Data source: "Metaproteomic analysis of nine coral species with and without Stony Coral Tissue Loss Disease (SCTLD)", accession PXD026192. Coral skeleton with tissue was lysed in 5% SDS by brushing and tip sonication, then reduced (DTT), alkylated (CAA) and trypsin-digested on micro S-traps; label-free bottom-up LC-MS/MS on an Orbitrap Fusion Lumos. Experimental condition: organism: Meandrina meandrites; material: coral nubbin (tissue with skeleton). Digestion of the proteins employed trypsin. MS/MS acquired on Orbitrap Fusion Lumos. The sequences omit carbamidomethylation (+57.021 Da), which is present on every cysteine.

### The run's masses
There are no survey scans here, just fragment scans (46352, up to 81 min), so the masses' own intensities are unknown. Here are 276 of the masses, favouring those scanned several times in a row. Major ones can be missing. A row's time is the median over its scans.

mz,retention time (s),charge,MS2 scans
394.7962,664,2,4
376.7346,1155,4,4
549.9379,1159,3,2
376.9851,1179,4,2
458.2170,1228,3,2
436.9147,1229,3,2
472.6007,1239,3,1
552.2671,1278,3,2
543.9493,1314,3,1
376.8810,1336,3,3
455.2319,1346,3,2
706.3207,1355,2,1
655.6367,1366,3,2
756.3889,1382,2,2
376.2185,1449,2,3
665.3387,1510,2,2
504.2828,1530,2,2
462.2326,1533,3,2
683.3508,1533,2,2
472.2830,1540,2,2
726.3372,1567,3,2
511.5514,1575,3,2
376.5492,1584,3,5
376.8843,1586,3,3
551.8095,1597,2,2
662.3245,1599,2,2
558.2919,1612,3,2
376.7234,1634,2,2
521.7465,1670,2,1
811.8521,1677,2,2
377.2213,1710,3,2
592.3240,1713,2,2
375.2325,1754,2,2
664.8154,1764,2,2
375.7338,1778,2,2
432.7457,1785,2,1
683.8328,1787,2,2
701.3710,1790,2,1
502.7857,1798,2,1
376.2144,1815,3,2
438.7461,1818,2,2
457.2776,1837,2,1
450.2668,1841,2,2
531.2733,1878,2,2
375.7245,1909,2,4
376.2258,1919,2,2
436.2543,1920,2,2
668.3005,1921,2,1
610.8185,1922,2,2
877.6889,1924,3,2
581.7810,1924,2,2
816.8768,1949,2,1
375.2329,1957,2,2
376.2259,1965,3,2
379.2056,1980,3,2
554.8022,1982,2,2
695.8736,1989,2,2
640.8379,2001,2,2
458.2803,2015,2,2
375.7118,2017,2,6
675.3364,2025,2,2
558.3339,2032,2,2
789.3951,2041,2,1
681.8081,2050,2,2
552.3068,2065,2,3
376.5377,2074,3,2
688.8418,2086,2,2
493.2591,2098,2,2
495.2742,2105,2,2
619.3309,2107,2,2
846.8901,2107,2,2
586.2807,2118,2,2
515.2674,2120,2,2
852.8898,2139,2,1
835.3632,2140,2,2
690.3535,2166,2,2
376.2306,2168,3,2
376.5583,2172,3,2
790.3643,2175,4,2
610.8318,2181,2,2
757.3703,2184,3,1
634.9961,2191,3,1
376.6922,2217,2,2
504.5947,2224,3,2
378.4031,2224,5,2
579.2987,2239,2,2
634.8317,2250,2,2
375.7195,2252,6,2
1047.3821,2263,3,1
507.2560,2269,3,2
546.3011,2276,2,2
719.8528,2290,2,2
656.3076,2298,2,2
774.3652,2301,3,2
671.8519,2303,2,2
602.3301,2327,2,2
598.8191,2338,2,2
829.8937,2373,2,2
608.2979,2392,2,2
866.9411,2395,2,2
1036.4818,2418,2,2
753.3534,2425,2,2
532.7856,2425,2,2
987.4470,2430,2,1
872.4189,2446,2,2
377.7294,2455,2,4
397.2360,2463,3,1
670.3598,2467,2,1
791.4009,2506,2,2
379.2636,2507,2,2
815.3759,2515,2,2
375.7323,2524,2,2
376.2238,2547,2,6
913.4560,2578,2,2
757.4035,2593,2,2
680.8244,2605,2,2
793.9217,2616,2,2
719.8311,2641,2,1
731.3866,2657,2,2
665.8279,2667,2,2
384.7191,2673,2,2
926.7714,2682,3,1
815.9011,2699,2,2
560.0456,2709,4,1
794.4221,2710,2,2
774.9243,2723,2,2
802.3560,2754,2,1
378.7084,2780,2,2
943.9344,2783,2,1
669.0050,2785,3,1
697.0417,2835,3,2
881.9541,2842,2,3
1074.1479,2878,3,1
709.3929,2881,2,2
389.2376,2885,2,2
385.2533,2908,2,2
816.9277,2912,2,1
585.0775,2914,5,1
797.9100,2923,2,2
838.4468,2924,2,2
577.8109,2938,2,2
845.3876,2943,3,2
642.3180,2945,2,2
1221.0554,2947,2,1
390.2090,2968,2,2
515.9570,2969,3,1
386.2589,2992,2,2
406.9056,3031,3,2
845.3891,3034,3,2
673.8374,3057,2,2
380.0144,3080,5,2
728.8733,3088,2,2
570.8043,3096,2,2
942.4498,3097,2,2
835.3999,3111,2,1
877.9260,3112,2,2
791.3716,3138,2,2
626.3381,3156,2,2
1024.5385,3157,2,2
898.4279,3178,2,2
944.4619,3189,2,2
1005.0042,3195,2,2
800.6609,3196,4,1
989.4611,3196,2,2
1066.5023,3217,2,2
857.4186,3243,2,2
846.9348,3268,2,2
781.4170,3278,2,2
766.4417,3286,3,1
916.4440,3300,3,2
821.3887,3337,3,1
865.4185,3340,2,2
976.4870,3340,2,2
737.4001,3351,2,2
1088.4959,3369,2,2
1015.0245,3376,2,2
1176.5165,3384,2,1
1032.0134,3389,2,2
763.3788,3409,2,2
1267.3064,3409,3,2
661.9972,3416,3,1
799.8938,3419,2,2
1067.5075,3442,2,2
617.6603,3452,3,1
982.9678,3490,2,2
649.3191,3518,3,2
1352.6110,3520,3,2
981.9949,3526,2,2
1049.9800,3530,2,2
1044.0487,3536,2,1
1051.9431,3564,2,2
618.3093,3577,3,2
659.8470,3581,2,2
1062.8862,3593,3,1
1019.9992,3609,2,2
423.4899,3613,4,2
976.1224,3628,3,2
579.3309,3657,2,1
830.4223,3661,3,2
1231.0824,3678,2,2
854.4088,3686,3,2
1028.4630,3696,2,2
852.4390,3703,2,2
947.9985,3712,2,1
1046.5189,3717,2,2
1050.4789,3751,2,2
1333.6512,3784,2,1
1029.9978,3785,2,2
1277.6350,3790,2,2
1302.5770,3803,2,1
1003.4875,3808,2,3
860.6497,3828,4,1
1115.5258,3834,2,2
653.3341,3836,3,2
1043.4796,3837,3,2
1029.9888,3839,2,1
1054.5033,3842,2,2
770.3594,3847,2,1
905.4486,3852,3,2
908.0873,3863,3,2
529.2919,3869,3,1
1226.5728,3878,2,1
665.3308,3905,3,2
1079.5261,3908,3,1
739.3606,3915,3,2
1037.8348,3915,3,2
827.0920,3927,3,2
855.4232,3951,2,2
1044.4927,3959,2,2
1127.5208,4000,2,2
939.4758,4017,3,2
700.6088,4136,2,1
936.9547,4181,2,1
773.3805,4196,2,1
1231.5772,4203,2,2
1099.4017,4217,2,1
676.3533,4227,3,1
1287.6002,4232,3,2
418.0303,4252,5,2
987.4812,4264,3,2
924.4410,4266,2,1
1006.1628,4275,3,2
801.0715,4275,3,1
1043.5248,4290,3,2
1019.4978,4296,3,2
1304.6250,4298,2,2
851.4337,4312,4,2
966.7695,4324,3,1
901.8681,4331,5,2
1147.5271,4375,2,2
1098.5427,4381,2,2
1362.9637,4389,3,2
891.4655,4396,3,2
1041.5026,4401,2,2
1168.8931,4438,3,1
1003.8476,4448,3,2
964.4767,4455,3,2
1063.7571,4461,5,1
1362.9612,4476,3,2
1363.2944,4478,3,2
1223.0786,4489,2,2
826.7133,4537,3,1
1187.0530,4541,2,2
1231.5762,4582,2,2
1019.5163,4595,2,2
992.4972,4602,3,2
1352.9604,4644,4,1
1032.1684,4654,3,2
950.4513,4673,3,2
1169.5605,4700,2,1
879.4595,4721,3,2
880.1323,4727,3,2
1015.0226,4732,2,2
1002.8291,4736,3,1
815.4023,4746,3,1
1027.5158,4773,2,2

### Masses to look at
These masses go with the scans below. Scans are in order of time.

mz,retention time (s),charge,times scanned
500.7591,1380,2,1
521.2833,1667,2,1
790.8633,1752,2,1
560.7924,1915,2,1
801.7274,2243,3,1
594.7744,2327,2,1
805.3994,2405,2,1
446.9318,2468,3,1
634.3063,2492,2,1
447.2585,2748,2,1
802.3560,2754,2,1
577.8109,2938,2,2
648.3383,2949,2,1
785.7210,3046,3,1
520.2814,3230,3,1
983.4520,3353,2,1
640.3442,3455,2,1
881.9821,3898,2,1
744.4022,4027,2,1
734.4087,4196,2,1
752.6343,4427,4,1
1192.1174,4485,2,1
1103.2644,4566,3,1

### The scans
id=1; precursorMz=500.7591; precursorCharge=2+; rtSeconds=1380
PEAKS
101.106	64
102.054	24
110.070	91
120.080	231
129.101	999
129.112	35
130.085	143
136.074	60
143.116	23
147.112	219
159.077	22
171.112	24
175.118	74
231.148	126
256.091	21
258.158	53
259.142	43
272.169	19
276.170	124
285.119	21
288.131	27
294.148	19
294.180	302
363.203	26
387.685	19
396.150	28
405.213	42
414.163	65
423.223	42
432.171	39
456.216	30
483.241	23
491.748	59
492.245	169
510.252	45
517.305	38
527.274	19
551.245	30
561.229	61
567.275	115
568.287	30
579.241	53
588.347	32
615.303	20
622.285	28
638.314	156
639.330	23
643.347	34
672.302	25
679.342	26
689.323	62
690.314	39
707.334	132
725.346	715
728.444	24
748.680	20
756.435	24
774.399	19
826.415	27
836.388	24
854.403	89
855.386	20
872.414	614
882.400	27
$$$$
Match: KFSETNFK (very strong)
Matched peaks: 101.106 a1, 102.054 immonium E, 120.080 immonium F, 129.101 y1-H2O, 130.085 y1-NH3, 147.112 y1, 258.158 b2-H2O, 259.142 b2-NH3, 276.170 b2, 294.180 y2, 363.203 b3, 432.171 int SETN, 491.748 parent-H2O 2+, 492.245 b4, 638.314 y5, 679.342 a6, 689.323 b6-H2O, 690.314 b6-NH3, 707.334 b6, 725.346 y6, 836.388 b7-H2O, 854.403 b7, 855.386 y7-NH3, 872.414 y7

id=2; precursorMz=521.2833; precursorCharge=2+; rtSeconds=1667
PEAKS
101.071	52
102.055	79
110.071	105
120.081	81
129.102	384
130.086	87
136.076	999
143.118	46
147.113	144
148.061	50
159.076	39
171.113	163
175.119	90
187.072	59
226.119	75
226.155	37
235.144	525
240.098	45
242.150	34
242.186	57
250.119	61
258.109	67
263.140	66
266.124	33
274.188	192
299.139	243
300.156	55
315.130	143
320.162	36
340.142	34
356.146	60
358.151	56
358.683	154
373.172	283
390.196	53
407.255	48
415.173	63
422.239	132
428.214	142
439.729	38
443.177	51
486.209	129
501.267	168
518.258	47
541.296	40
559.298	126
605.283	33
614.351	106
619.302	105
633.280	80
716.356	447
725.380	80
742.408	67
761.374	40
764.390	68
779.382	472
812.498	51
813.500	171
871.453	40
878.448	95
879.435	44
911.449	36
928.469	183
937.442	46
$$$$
Match: LGEQLKPQE (very strong)
Matched peaks: 101.071 immonium Q, 102.055 immonium E, 143.118 a2, 148.061 y1, 171.113 b2, 258.109 y2-H2O, 300.156 b3, 315.130 int GEQ, 356.146 y3-NH3, 373.172 y3, 428.214 b4, 501.267 y4, 541.296 b5, 614.351 y5, 725.380 y6-NH3, 742.408 y6, 871.453 y7, 911.449 y8-NH3, 928.469 y8

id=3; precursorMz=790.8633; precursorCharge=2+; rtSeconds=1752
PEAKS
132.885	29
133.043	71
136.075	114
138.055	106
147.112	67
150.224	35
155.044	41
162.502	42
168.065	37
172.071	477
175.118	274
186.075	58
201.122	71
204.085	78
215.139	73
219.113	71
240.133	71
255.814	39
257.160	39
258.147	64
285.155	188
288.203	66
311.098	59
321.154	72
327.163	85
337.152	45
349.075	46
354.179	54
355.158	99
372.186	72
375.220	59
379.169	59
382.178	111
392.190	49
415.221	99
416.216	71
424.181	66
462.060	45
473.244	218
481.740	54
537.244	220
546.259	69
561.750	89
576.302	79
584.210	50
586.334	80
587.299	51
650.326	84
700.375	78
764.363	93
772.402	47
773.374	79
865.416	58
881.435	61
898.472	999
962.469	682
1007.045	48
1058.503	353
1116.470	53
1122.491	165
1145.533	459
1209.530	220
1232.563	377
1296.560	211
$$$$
Match: GNLSSCPTNLGTGM[Oxidation]R (very strong)
Matched peaks: 133.043 immonium C(cam), 155.044 b2-NH3, 172.071 b2, 175.118 y1, 257.160 a3, 285.155 b3, 354.179 b4-H2O, 355.158 b4-NH3, 372.186 b4, 473.244 y5-CH4SO, 481.740 y9 2+, 537.244 y5, 561.750 y10 2+, 650.326 y6, 764.363 y7, 865.416 y8, 898.472 y9-CH4SO, 962.469 y9, 1058.503 y10-CH4SO, 1122.491 y10, 1145.533 y11-CH4SO, 1209.530 y11, 1232.563 y12-CH4SO, 1296.560 y12

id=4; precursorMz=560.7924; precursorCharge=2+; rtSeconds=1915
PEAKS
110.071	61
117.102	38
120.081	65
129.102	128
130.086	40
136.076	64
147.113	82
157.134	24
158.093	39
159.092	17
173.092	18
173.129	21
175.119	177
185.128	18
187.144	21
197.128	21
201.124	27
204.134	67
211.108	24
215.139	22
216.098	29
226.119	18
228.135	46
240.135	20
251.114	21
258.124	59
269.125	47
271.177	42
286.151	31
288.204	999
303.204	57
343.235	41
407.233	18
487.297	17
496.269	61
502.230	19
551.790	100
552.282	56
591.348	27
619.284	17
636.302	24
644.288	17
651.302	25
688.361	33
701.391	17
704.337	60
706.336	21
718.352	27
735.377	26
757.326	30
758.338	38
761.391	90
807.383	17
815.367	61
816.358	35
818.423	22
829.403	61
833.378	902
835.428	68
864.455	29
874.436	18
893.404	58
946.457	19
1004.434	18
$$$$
Match: ERFEGVDIR (very strong)
Matched peaks: 120.081 immonium F, 158.093 y1-NH3, 175.119 y1, 269.125 b2-NH3, 271.177 y2-NH3, 286.151 b2, 288.204 y2, 496.269 y8 2+, 551.790 parent-H2O 2+, 552.282 parent-NH3 2+, 619.284 b5, 688.361 y6, 718.352 b6, 815.367 b7-H2O, 816.358 b7-NH3, 833.378 b7, 835.428 y7, 946.457 b8

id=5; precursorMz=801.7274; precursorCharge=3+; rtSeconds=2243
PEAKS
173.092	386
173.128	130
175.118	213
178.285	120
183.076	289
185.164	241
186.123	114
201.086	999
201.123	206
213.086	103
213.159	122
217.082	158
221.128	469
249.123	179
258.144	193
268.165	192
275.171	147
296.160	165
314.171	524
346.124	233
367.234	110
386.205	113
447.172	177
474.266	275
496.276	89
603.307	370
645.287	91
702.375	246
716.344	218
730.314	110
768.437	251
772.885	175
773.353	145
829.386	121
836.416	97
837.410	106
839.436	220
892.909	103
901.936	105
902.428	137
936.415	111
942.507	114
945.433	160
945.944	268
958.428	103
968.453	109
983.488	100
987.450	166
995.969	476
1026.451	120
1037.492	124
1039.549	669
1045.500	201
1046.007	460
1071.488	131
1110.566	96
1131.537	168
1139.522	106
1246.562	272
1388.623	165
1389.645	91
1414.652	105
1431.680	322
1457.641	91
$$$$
Match: EAIVTSEEIGKDYEHVEAQQK (very strong)
Matched peaks: 173.092 a2, 173.128 int VT-CO, 183.076 b2-H2O, 185.164 int IV-CO, 186.123 int GK, 201.086 b2, 201.123 int VT, 213.159 int IV, 217.082 int SE, 258.144 y2-NH3, 275.171 y2, 296.160 b3-H2O, 314.171 b3, 346.124 int SEE, 386.205 y3-NH3, 447.172 int TSEE, 474.266 y4, 496.276 b5-H2O, 603.307 y5, 702.375 y6, 716.344 y12 2+, 772.885 y13 2+, 837.410 y14 2+, 839.436 y7, 901.936 y15 2+, 987.450 y17-NH3 2+, 995.969 y17 2+, 1045.500 y18 2+, 1046.007 y18 2+ iso1, 1131.537 y9, 1246.562 y10, 1414.652 y12-NH3, 1431.680 y12

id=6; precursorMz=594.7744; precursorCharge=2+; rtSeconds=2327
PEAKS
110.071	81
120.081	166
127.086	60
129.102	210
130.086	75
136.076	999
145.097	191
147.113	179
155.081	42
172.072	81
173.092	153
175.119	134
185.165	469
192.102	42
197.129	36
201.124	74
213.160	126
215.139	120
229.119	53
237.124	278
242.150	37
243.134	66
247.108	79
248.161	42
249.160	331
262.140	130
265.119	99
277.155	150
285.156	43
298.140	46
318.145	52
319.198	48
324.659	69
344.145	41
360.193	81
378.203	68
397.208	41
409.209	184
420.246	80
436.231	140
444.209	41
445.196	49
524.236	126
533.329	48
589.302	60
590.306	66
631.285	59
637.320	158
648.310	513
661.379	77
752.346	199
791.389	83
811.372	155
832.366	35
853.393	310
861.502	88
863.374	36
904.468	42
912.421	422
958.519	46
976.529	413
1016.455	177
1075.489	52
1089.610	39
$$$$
Match: ATYTDIDFDK (very strong)
Matched peaks: 120.081 immonium F, 129.102 y1-H2O, 130.086 y1-NH3, 136.076 immonium Y, 145.097 a2, 147.113 y1, 155.081 b2-H2O, 173.092 b2, 262.140 y2, 318.145 b3-H2O, 344.145 int DID, 409.209 y3, 524.236 y4, 637.320 y5, 752.346 y6, 853.393 y7, 1016.455 y8

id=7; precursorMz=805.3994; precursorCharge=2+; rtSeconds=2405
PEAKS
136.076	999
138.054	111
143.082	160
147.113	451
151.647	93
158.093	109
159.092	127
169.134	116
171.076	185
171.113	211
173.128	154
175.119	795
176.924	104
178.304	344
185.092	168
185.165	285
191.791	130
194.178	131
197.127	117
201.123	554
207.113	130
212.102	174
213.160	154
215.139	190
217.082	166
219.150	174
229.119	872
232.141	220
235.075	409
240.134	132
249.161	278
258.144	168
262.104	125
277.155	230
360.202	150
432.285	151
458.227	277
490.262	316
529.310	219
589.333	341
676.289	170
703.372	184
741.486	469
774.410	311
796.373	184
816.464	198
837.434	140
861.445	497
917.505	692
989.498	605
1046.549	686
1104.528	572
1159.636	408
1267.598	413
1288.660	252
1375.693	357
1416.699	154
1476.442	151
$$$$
Match: M[Oxidation]SSELETNIVSVER (strong)
Matched peaks: 158.093 y1-NH3, 171.076 b2-CH4SO, 175.119 y1, 235.075 b2, 458.227 int LETN, 490.262 y4, 589.333 y5, 816.464 y7, 917.505 y8, 1046.549 y9, 1159.636 y10, 1288.660 y11, 1375.693 y12

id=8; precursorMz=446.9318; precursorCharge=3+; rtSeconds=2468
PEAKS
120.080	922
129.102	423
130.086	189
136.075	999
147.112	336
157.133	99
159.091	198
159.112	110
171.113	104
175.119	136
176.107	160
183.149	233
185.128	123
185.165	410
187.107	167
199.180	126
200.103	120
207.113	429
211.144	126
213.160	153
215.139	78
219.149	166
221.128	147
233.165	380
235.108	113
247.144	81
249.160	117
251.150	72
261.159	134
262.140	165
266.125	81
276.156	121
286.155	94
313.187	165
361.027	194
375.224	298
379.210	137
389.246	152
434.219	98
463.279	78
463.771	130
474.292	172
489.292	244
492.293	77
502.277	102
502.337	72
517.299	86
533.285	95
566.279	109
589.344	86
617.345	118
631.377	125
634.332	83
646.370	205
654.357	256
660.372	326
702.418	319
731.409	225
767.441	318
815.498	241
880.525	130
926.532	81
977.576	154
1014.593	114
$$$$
Match: IFTPILHQIEK (very strong)
Matched peaks: 120.080 immonium F, 129.102 y1-H2O, 130.086 y1-NH3, 147.112 y1, 233.165 a2, 261.159 b2, 276.156 y2, 375.224 y6-H2O 2+, 379.210 int LHQ, 489.292 y8 2+, 492.293 int ILHQ, 517.299 y4, 589.344 int PILHQ, 654.357 y5, 767.441 y6, 880.525 y7, 977.576 y8

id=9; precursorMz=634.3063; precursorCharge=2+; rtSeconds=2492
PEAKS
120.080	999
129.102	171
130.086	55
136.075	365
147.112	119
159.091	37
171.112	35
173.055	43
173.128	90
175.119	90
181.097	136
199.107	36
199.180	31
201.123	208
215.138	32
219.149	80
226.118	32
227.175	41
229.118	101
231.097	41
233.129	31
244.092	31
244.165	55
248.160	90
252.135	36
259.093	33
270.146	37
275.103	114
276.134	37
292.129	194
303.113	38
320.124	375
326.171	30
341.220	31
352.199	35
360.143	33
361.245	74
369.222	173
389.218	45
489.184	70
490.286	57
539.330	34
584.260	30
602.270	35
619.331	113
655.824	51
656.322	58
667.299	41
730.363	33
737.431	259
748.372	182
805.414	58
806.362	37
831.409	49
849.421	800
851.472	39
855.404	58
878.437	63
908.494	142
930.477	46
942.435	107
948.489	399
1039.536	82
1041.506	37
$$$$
Match: DGFVTEEELTK (very strong)
Matched peaks: 120.080 immonium F, 129.102 y1-H2O, 130.086 y1-NH3, 147.112 y1, 173.055 b2, 173.128 int VT-CO, 201.123 int VT, 215.138 int LT, 231.097 int TE, 248.160 y2, 259.093 int EE, 292.129 a3, 320.124 b3, 360.143 int TEE, 361.245 y3, 489.184 int TEEE, 490.286 y4, 619.331 y5, 730.363 y6-H2O, 748.372 y6, 831.409 y7-H2O, 849.421 y7, 930.477 y8-H2O, 948.489 y8

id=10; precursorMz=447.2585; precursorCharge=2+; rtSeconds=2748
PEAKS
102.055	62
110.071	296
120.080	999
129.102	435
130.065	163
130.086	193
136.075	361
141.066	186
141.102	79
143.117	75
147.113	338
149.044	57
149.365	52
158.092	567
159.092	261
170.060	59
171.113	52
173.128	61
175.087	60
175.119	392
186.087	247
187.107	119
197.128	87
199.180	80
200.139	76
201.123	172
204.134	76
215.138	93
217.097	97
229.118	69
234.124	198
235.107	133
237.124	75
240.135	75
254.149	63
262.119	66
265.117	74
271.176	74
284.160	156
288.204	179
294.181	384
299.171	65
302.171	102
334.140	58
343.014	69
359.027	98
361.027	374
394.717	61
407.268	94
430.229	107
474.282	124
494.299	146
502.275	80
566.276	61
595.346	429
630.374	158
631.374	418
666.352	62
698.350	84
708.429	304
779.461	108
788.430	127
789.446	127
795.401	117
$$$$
Match: NALTSLFK (very strong)
Matched peaks: 120.080 immonium F, 129.102 y1-H2O, 130.086 y1-NH3, 147.113 y1, 158.092 a2, 186.087 b2, 271.176 a3, 284.160 int LTS-H2O, 294.181 y2, 299.171 b3, 302.171 int LTS, 407.268 y3, 494.299 y4, 595.346 y5, 708.429 y6, 779.461 y7

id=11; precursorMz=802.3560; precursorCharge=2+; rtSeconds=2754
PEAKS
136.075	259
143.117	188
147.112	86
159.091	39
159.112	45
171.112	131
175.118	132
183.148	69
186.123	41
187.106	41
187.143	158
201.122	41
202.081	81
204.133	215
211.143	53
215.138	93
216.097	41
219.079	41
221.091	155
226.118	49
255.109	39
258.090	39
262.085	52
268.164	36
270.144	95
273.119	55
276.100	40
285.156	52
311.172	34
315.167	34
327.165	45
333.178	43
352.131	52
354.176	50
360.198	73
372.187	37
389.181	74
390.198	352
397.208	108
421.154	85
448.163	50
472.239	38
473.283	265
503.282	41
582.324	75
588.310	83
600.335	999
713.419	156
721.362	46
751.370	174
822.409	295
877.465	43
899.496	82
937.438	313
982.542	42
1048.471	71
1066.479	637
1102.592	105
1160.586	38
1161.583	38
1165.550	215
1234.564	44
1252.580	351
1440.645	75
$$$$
Match: unidentified

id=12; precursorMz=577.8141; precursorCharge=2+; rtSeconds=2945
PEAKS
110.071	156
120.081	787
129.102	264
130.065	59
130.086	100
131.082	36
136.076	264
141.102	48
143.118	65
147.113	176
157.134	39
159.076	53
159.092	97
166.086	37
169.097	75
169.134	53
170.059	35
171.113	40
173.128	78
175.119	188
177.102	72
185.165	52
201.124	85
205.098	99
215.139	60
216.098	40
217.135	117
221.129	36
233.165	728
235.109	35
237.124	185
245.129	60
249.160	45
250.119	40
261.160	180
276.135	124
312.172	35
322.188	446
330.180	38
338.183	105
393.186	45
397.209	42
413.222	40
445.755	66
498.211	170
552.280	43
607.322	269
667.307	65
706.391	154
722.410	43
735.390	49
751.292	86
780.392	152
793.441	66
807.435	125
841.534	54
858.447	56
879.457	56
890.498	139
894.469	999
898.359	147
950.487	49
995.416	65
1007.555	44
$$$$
Match: FISTVGIDFR (very strong)
Matched peaks: 120.081 immonium F, 143.118 int GI-CO, 171.113 int GI, 173.128 int IS-CO, 175.119 y1, 201.124 int IS, 233.165 a2, 261.160 b2, 322.188 y2, 330.180 b3-H2O, 607.322 y5, 706.391 y6, 807.435 y7, 894.469 y8, 1007.555 y9

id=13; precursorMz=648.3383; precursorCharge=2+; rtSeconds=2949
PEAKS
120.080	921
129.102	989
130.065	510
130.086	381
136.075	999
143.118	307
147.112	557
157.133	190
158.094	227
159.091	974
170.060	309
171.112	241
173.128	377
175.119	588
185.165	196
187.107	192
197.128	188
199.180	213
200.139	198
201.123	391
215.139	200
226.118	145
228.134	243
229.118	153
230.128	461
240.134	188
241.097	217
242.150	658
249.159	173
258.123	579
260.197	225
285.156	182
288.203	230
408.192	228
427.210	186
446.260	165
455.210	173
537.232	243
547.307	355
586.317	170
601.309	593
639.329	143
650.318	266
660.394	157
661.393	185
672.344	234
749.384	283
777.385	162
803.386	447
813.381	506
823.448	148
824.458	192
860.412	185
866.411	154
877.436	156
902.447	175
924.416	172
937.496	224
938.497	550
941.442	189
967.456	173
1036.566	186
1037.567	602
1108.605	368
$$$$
Match: AGILQYIENM[Oxidation]K (very strong)
Matched peaks: 129.102 y1-H2O, 130.086 y1-NH3, 136.075 immonium Y, 147.112 y1, 242.150 b3, 408.192 y3, 537.232 y4, 586.317 y5-CH4SO, 639.329 parent-H2O 2+, 650.318 y5, 749.384 y6-CH4SO, 813.381 y6, 877.436 y7-CH4SO, 924.416 y7-NH3, 941.442 y7

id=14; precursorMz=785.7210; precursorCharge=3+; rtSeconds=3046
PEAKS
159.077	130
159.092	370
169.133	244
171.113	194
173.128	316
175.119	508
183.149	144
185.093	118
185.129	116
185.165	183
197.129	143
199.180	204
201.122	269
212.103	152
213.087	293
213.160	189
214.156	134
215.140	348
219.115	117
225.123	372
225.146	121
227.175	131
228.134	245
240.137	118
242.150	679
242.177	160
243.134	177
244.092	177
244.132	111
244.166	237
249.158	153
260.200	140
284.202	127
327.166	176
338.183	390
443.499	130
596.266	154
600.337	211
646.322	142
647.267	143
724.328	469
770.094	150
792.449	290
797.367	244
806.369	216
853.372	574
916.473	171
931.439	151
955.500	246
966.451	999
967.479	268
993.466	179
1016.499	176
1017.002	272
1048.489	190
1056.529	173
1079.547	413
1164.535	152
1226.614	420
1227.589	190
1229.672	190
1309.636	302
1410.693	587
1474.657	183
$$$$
Match: LQQLFNHTM[Oxidation]FILEQEEYR (very strong)
Matched peaks: 175.119 y1, 214.156 a2, 225.123 b2-NH3, 242.150 b2, 338.183 y2, 596.266 y4, 724.328 y5, 797.367 y12-H2O 2+, 806.369 y12 2+, 853.372 y6, 966.451 y7, 993.466 y15 2+, 1048.489 y16-H2O 2+, 1079.547 y8, 1226.614 y9, 1309.636 y10-CH4SO, 1410.693 y11-CH4SO

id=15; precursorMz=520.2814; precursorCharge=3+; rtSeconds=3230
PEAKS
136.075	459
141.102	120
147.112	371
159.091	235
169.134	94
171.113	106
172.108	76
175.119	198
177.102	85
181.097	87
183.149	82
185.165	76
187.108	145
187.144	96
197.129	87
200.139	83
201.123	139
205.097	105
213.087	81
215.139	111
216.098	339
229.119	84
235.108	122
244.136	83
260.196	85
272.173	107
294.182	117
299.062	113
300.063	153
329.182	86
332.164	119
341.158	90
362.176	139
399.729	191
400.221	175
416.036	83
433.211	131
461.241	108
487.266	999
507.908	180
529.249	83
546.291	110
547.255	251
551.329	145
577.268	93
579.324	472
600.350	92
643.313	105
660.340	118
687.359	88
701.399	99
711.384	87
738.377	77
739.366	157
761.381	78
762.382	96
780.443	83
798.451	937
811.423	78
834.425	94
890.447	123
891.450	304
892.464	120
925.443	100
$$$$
Match: TNLAM[Oxidation]ITPTIPGWK (very strong)
Matched peaks: 147.112 y1, 159.091 immonium W, 187.144 int IT-CO, 197.129 int IT-H2O, 215.139 int IT, 216.098 b2, 244.136 y4 2+, 329.182 b3, 332.164 int LAM[Oxidation], 341.158 int PGW, 362.176 int M[Oxidation]IT, 399.729 y7 2+, 400.221 b4, 433.211 int AM[Oxidation]IT, 487.266 y4, 529.249 b5-H2O, 547.255 b5, 600.350 y5, 643.313 b6-NH3, 660.340 b6, 701.399 y6, 761.381 b7, 780.443 y7-H2O, 798.451 y7

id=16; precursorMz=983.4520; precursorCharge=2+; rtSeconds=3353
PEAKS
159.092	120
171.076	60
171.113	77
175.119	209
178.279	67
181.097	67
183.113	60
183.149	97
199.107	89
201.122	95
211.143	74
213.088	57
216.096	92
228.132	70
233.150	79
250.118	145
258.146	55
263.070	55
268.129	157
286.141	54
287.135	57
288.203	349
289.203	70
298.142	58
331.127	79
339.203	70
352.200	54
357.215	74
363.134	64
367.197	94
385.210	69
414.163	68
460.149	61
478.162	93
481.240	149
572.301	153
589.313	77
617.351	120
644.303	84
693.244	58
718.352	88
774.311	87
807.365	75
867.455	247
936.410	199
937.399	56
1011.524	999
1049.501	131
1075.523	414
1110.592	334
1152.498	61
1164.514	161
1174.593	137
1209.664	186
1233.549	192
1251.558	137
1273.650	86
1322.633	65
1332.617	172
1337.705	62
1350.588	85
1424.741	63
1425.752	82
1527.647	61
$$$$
Match: SGADM[Oxidation]SQVVPM[Oxidation]LEWDLR (strong)
Matched peaks: 159.092 immonium W, 175.119 y1, 216.096 b3, 288.203 y2, 331.127 b4, 363.134 int M[Oxidation]SQ, 414.163 b5-CH4SO, 460.149 b5-H2O, 478.162 b5, 589.313 y4, 693.244 b7, 718.352 y5, 774.311 b8-H2O, 1011.524 y8-CH4SO, 1075.523 y8, 1110.592 y9-CH4SO, 1174.593 y9, 1209.664 y10-CH4SO, 1273.650 y10

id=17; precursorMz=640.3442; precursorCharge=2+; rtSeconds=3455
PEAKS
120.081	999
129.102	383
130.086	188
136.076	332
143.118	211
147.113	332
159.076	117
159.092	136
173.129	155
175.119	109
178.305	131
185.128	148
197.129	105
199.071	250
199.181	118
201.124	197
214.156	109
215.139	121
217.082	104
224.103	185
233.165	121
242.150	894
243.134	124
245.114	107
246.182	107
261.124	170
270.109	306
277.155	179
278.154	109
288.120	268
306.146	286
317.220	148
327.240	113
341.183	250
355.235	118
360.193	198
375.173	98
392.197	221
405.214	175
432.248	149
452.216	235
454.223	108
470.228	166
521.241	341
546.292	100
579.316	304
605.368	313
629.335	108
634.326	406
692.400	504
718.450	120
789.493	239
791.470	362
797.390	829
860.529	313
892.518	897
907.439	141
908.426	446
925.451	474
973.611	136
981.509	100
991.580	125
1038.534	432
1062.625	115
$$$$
Relative to scan 13, this peptide measures about 15.99 Da lighter. The peaks in common include scan 13's b3 and y1. Shifted by that mass: scan 13's y3 to 392.197, y4 to 521.241, y5 to 634.326, y6 to 797.390, y7 to 925.451.
Match: AGILQYIENMK (strong)
Matched peaks: 129.102 y1-H2O, 130.086 y1-NH3, 136.076 immonium Y, 147.113 y1, 214.156 a3, 242.150 b3, 278.154 y2, 327.240 a4, 355.235 b4, 375.173 y3-NH3, 392.197 y3, 405.214 int LQY, 454.223 y7-H2O 2+, 521.241 y4, 629.335 b6-NH3, 634.326 y5, 797.390 y6, 907.439 y7-H2O, 908.426 y7-NH3, 925.451 y7, 1038.534 y8
Probable second peptide in the scan: ESAVTVLFDAVK (2+), giving 217.082 b2, 246.182 y2, 288.120 b3, 317.220 y3, 432.248 y4, 579.316 y5, 692.400 y6, 791.470 y7, 892.518 y8, 991.580 y9, 1062.625 y10

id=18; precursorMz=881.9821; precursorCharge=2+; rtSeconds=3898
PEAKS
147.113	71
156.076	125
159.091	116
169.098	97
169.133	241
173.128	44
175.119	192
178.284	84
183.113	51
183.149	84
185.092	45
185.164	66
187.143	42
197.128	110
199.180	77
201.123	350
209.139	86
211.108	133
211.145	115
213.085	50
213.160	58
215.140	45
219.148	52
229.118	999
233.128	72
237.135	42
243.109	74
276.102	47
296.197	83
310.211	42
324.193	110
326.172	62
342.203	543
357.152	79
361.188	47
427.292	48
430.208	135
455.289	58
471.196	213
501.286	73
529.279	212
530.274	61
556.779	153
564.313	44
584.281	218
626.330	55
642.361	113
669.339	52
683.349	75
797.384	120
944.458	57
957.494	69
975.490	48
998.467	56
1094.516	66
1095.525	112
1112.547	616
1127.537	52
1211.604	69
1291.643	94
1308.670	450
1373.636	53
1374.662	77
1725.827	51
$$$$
Match: EVILPVPAFNVINGGSH (very strong)
Matched peaks: 156.076 y1, 169.098 int PA, 169.133 int PV-CO, 183.149 int LP-CO, 185.164 int VI-CO, 197.128 int PV, 201.123 a2, 211.108 b2-H2O, 211.145 int LP, 213.160 int VI, 229.118 b2, 243.109 y2, 310.211 int LPV, 324.193 b3-H2O, 342.203 b3, 357.152 y4, 361.188 int FNV, 427.292 a4, 430.208 int PAFN, 455.289 b4, 471.196 y5, 529.279 int PAFNV, 556.779 y11 2+, 584.281 y6, 626.330 int PVPAFN, 642.361 int PAFNVI, 683.349 y7, 797.384 y8, 944.458 y9, 998.467 y10-NH3, 1095.525 y11-NH3, 1112.547 y11, 1211.604 y12, 1291.643 y13-NH3, 1308.670 y13

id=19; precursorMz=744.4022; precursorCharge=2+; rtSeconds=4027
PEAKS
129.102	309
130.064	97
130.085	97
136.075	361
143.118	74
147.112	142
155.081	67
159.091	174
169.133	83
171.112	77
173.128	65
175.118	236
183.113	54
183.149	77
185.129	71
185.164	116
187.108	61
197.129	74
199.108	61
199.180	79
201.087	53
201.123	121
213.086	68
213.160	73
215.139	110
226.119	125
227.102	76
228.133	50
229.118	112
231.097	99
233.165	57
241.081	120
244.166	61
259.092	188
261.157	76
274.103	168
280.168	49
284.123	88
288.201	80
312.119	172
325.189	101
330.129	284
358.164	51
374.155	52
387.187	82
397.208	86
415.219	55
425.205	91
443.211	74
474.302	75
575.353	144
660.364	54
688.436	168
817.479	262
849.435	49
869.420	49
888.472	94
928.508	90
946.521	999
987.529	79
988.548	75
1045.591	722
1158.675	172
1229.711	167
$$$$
Match: EEALVEELTSVLR (very strong)
Matched peaks: 175.118 y1, 185.129 int AL, 185.164 int LV-CO, 187.108 int SV, 197.129 int LT-H2O, 201.087 int EA, 201.123 int VE-CO, 213.160 int LV, 215.139 int LT, 229.118 int VE, 231.097 a2, 241.081 b2-H2O, 259.092 b2, 288.201 y2, 312.119 b3-H2O, 330.129 b3, 358.164 int VEE, 415.219 a4, 425.205 b4-H2O, 443.211 b4, 474.302 y4, 575.353 y5, 688.436 y6, 817.479 y7, 928.508 y8-H2O, 946.521 y8, 1045.591 y9, 1158.675 y10, 1229.711 y11

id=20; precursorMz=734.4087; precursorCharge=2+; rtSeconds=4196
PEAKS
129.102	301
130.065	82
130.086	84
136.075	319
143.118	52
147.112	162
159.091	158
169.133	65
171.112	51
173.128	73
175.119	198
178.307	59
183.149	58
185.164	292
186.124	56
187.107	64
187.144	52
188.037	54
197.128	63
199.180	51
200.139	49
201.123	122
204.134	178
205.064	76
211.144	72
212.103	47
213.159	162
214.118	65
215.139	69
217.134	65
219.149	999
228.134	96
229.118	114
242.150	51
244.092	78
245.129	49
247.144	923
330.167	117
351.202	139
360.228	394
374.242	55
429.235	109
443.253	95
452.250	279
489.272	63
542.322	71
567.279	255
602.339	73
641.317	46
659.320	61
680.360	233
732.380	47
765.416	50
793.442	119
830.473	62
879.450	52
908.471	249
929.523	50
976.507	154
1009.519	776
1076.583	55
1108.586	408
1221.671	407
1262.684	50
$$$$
Match: FVLVTDILDTFGK (very strong)
Matched peaks: 129.102 y1-H2O, 130.086 y1-NH3, 147.112 y1, 173.128 int VT-CO, 185.164 int VL-CO, 186.124 y2-H2O, 187.107 y2-NH3, 201.123 int VT, 204.134 y2, 213.159 int VL, 219.149 a2, 229.118 int DI, 247.144 b2, 330.167 int TDI, 351.202 y3, 360.228 b3, 429.235 int LVTD, 452.250 y4, 567.279 y5, 602.339 y11-H2O 2+, 680.360 y6, 793.442 y7, 908.471 y8, 1009.519 y9, 1108.586 y10, 1221.671 y11

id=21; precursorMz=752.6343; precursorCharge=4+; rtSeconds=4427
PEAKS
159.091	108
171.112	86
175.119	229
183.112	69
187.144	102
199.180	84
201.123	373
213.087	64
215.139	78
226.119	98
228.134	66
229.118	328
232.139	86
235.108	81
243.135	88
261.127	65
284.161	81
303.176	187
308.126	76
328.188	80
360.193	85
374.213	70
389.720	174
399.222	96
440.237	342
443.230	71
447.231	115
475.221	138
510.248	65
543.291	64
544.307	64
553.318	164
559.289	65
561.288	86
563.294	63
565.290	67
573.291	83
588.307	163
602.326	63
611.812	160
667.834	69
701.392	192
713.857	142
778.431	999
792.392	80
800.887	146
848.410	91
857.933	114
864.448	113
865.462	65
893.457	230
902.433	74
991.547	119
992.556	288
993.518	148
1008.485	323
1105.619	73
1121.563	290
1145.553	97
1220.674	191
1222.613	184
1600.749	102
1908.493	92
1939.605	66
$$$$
Match: no reliable match

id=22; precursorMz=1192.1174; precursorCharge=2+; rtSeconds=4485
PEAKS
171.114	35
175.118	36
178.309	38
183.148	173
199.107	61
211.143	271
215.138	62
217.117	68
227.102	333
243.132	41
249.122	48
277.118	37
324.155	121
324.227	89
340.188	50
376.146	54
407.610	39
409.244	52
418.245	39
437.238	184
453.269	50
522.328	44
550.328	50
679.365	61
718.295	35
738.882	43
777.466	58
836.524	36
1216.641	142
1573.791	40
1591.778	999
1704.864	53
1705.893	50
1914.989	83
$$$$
Match: ELPEPLIPYDYFEVFLTAAR (strong)
Matched peaks: 175.118 y1, 183.148 int LP-CO, 199.107 int PE-CO, 211.143 int LP, 215.138 a2, 227.102 int PE, 243.132 b2, 249.122 int FE-CO, 277.118 int FE, 324.155 int PEP, 324.227 int PLI, 340.188 b3, 418.245 y4, 437.238 int LPEP, 453.269 int EPLI, 550.328 int PEPLI, 679.365 b6, 777.466 y7, 1216.641 y10, 1573.791 y13-H2O, 1591.778 y13, 1704.864 y14, 1914.989 y16

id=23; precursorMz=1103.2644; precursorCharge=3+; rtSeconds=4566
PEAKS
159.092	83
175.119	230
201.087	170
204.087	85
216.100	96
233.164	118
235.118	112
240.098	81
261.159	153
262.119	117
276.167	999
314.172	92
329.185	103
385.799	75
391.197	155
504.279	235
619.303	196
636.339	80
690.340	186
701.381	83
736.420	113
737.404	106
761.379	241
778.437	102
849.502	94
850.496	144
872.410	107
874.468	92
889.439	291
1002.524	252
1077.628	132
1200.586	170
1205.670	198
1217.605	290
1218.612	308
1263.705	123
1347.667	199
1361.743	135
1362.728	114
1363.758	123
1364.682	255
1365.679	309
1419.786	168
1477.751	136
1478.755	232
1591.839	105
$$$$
Match: LFQPHLINIEGVGVAELLFNTIQAADIDTR (very strong)
Matched peaks: 175.119 y1, 201.087 int AE, 216.100 int NT, 233.164 a2, 235.118 int PH, 261.159 b2, 262.119 int FN, 276.167 y2, 314.172 int AEL, 329.185 int NTI, 391.197 y3, 504.279 y4, 619.303 y5, 690.340 y6, 701.381 b13-NH3 2+, 736.420 b6, 761.379 y7, 849.502 b7, 872.410 y8-NH3, 889.439 y8, 1002.524 y9, 1200.586 y11-NH3, 1205.670 b10, 1217.605 y11, 1218.612 y11 iso1, 1347.667 y12-NH3, 1361.743 b12, 1364.682 y12, 1365.679 y12 iso1, 1477.751 y13, 1478.755 y13 iso1

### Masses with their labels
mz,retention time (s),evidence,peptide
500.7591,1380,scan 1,KFSETNFK
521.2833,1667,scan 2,LGEQLKPQE
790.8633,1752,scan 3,GNLSSCPTNLGTGM[Oxidation]R
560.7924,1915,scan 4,ERFEGVDIR
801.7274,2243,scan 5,EAIVTSEEIGKDYEHVEAQQK
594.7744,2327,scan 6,ATYTDIDFDK
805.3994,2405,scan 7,M[Oxidation]SSELETNIVSVER
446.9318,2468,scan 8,IFTPILHQIEK
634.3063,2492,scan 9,DGFVTEEELTK
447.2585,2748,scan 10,NALTSLFK
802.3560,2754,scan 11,not assigned
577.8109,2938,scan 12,FISTVGIDFR
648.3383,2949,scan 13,AGILQYIENM[Oxidation]K
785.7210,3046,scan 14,LQQLFNHTM[Oxidation]FILEQEEYR
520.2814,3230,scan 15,TNLAM[Oxidation]ITPTIPGWK
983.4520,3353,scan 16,SGADM[Oxidation]SQVVPM[Oxidation]LEWDLR
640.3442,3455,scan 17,AGILQYIENMK
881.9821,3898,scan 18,EVILPVPAFNVINGGSH
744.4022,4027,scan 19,EEALVEELTSVLR
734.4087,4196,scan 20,FVLVTDILDTFGK
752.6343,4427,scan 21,not assigned
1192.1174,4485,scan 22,ELPEPLIPYDYFEVFLTAAR
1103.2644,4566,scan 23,LFQPHLINIEGVGVAELLFNTIQAADIDTR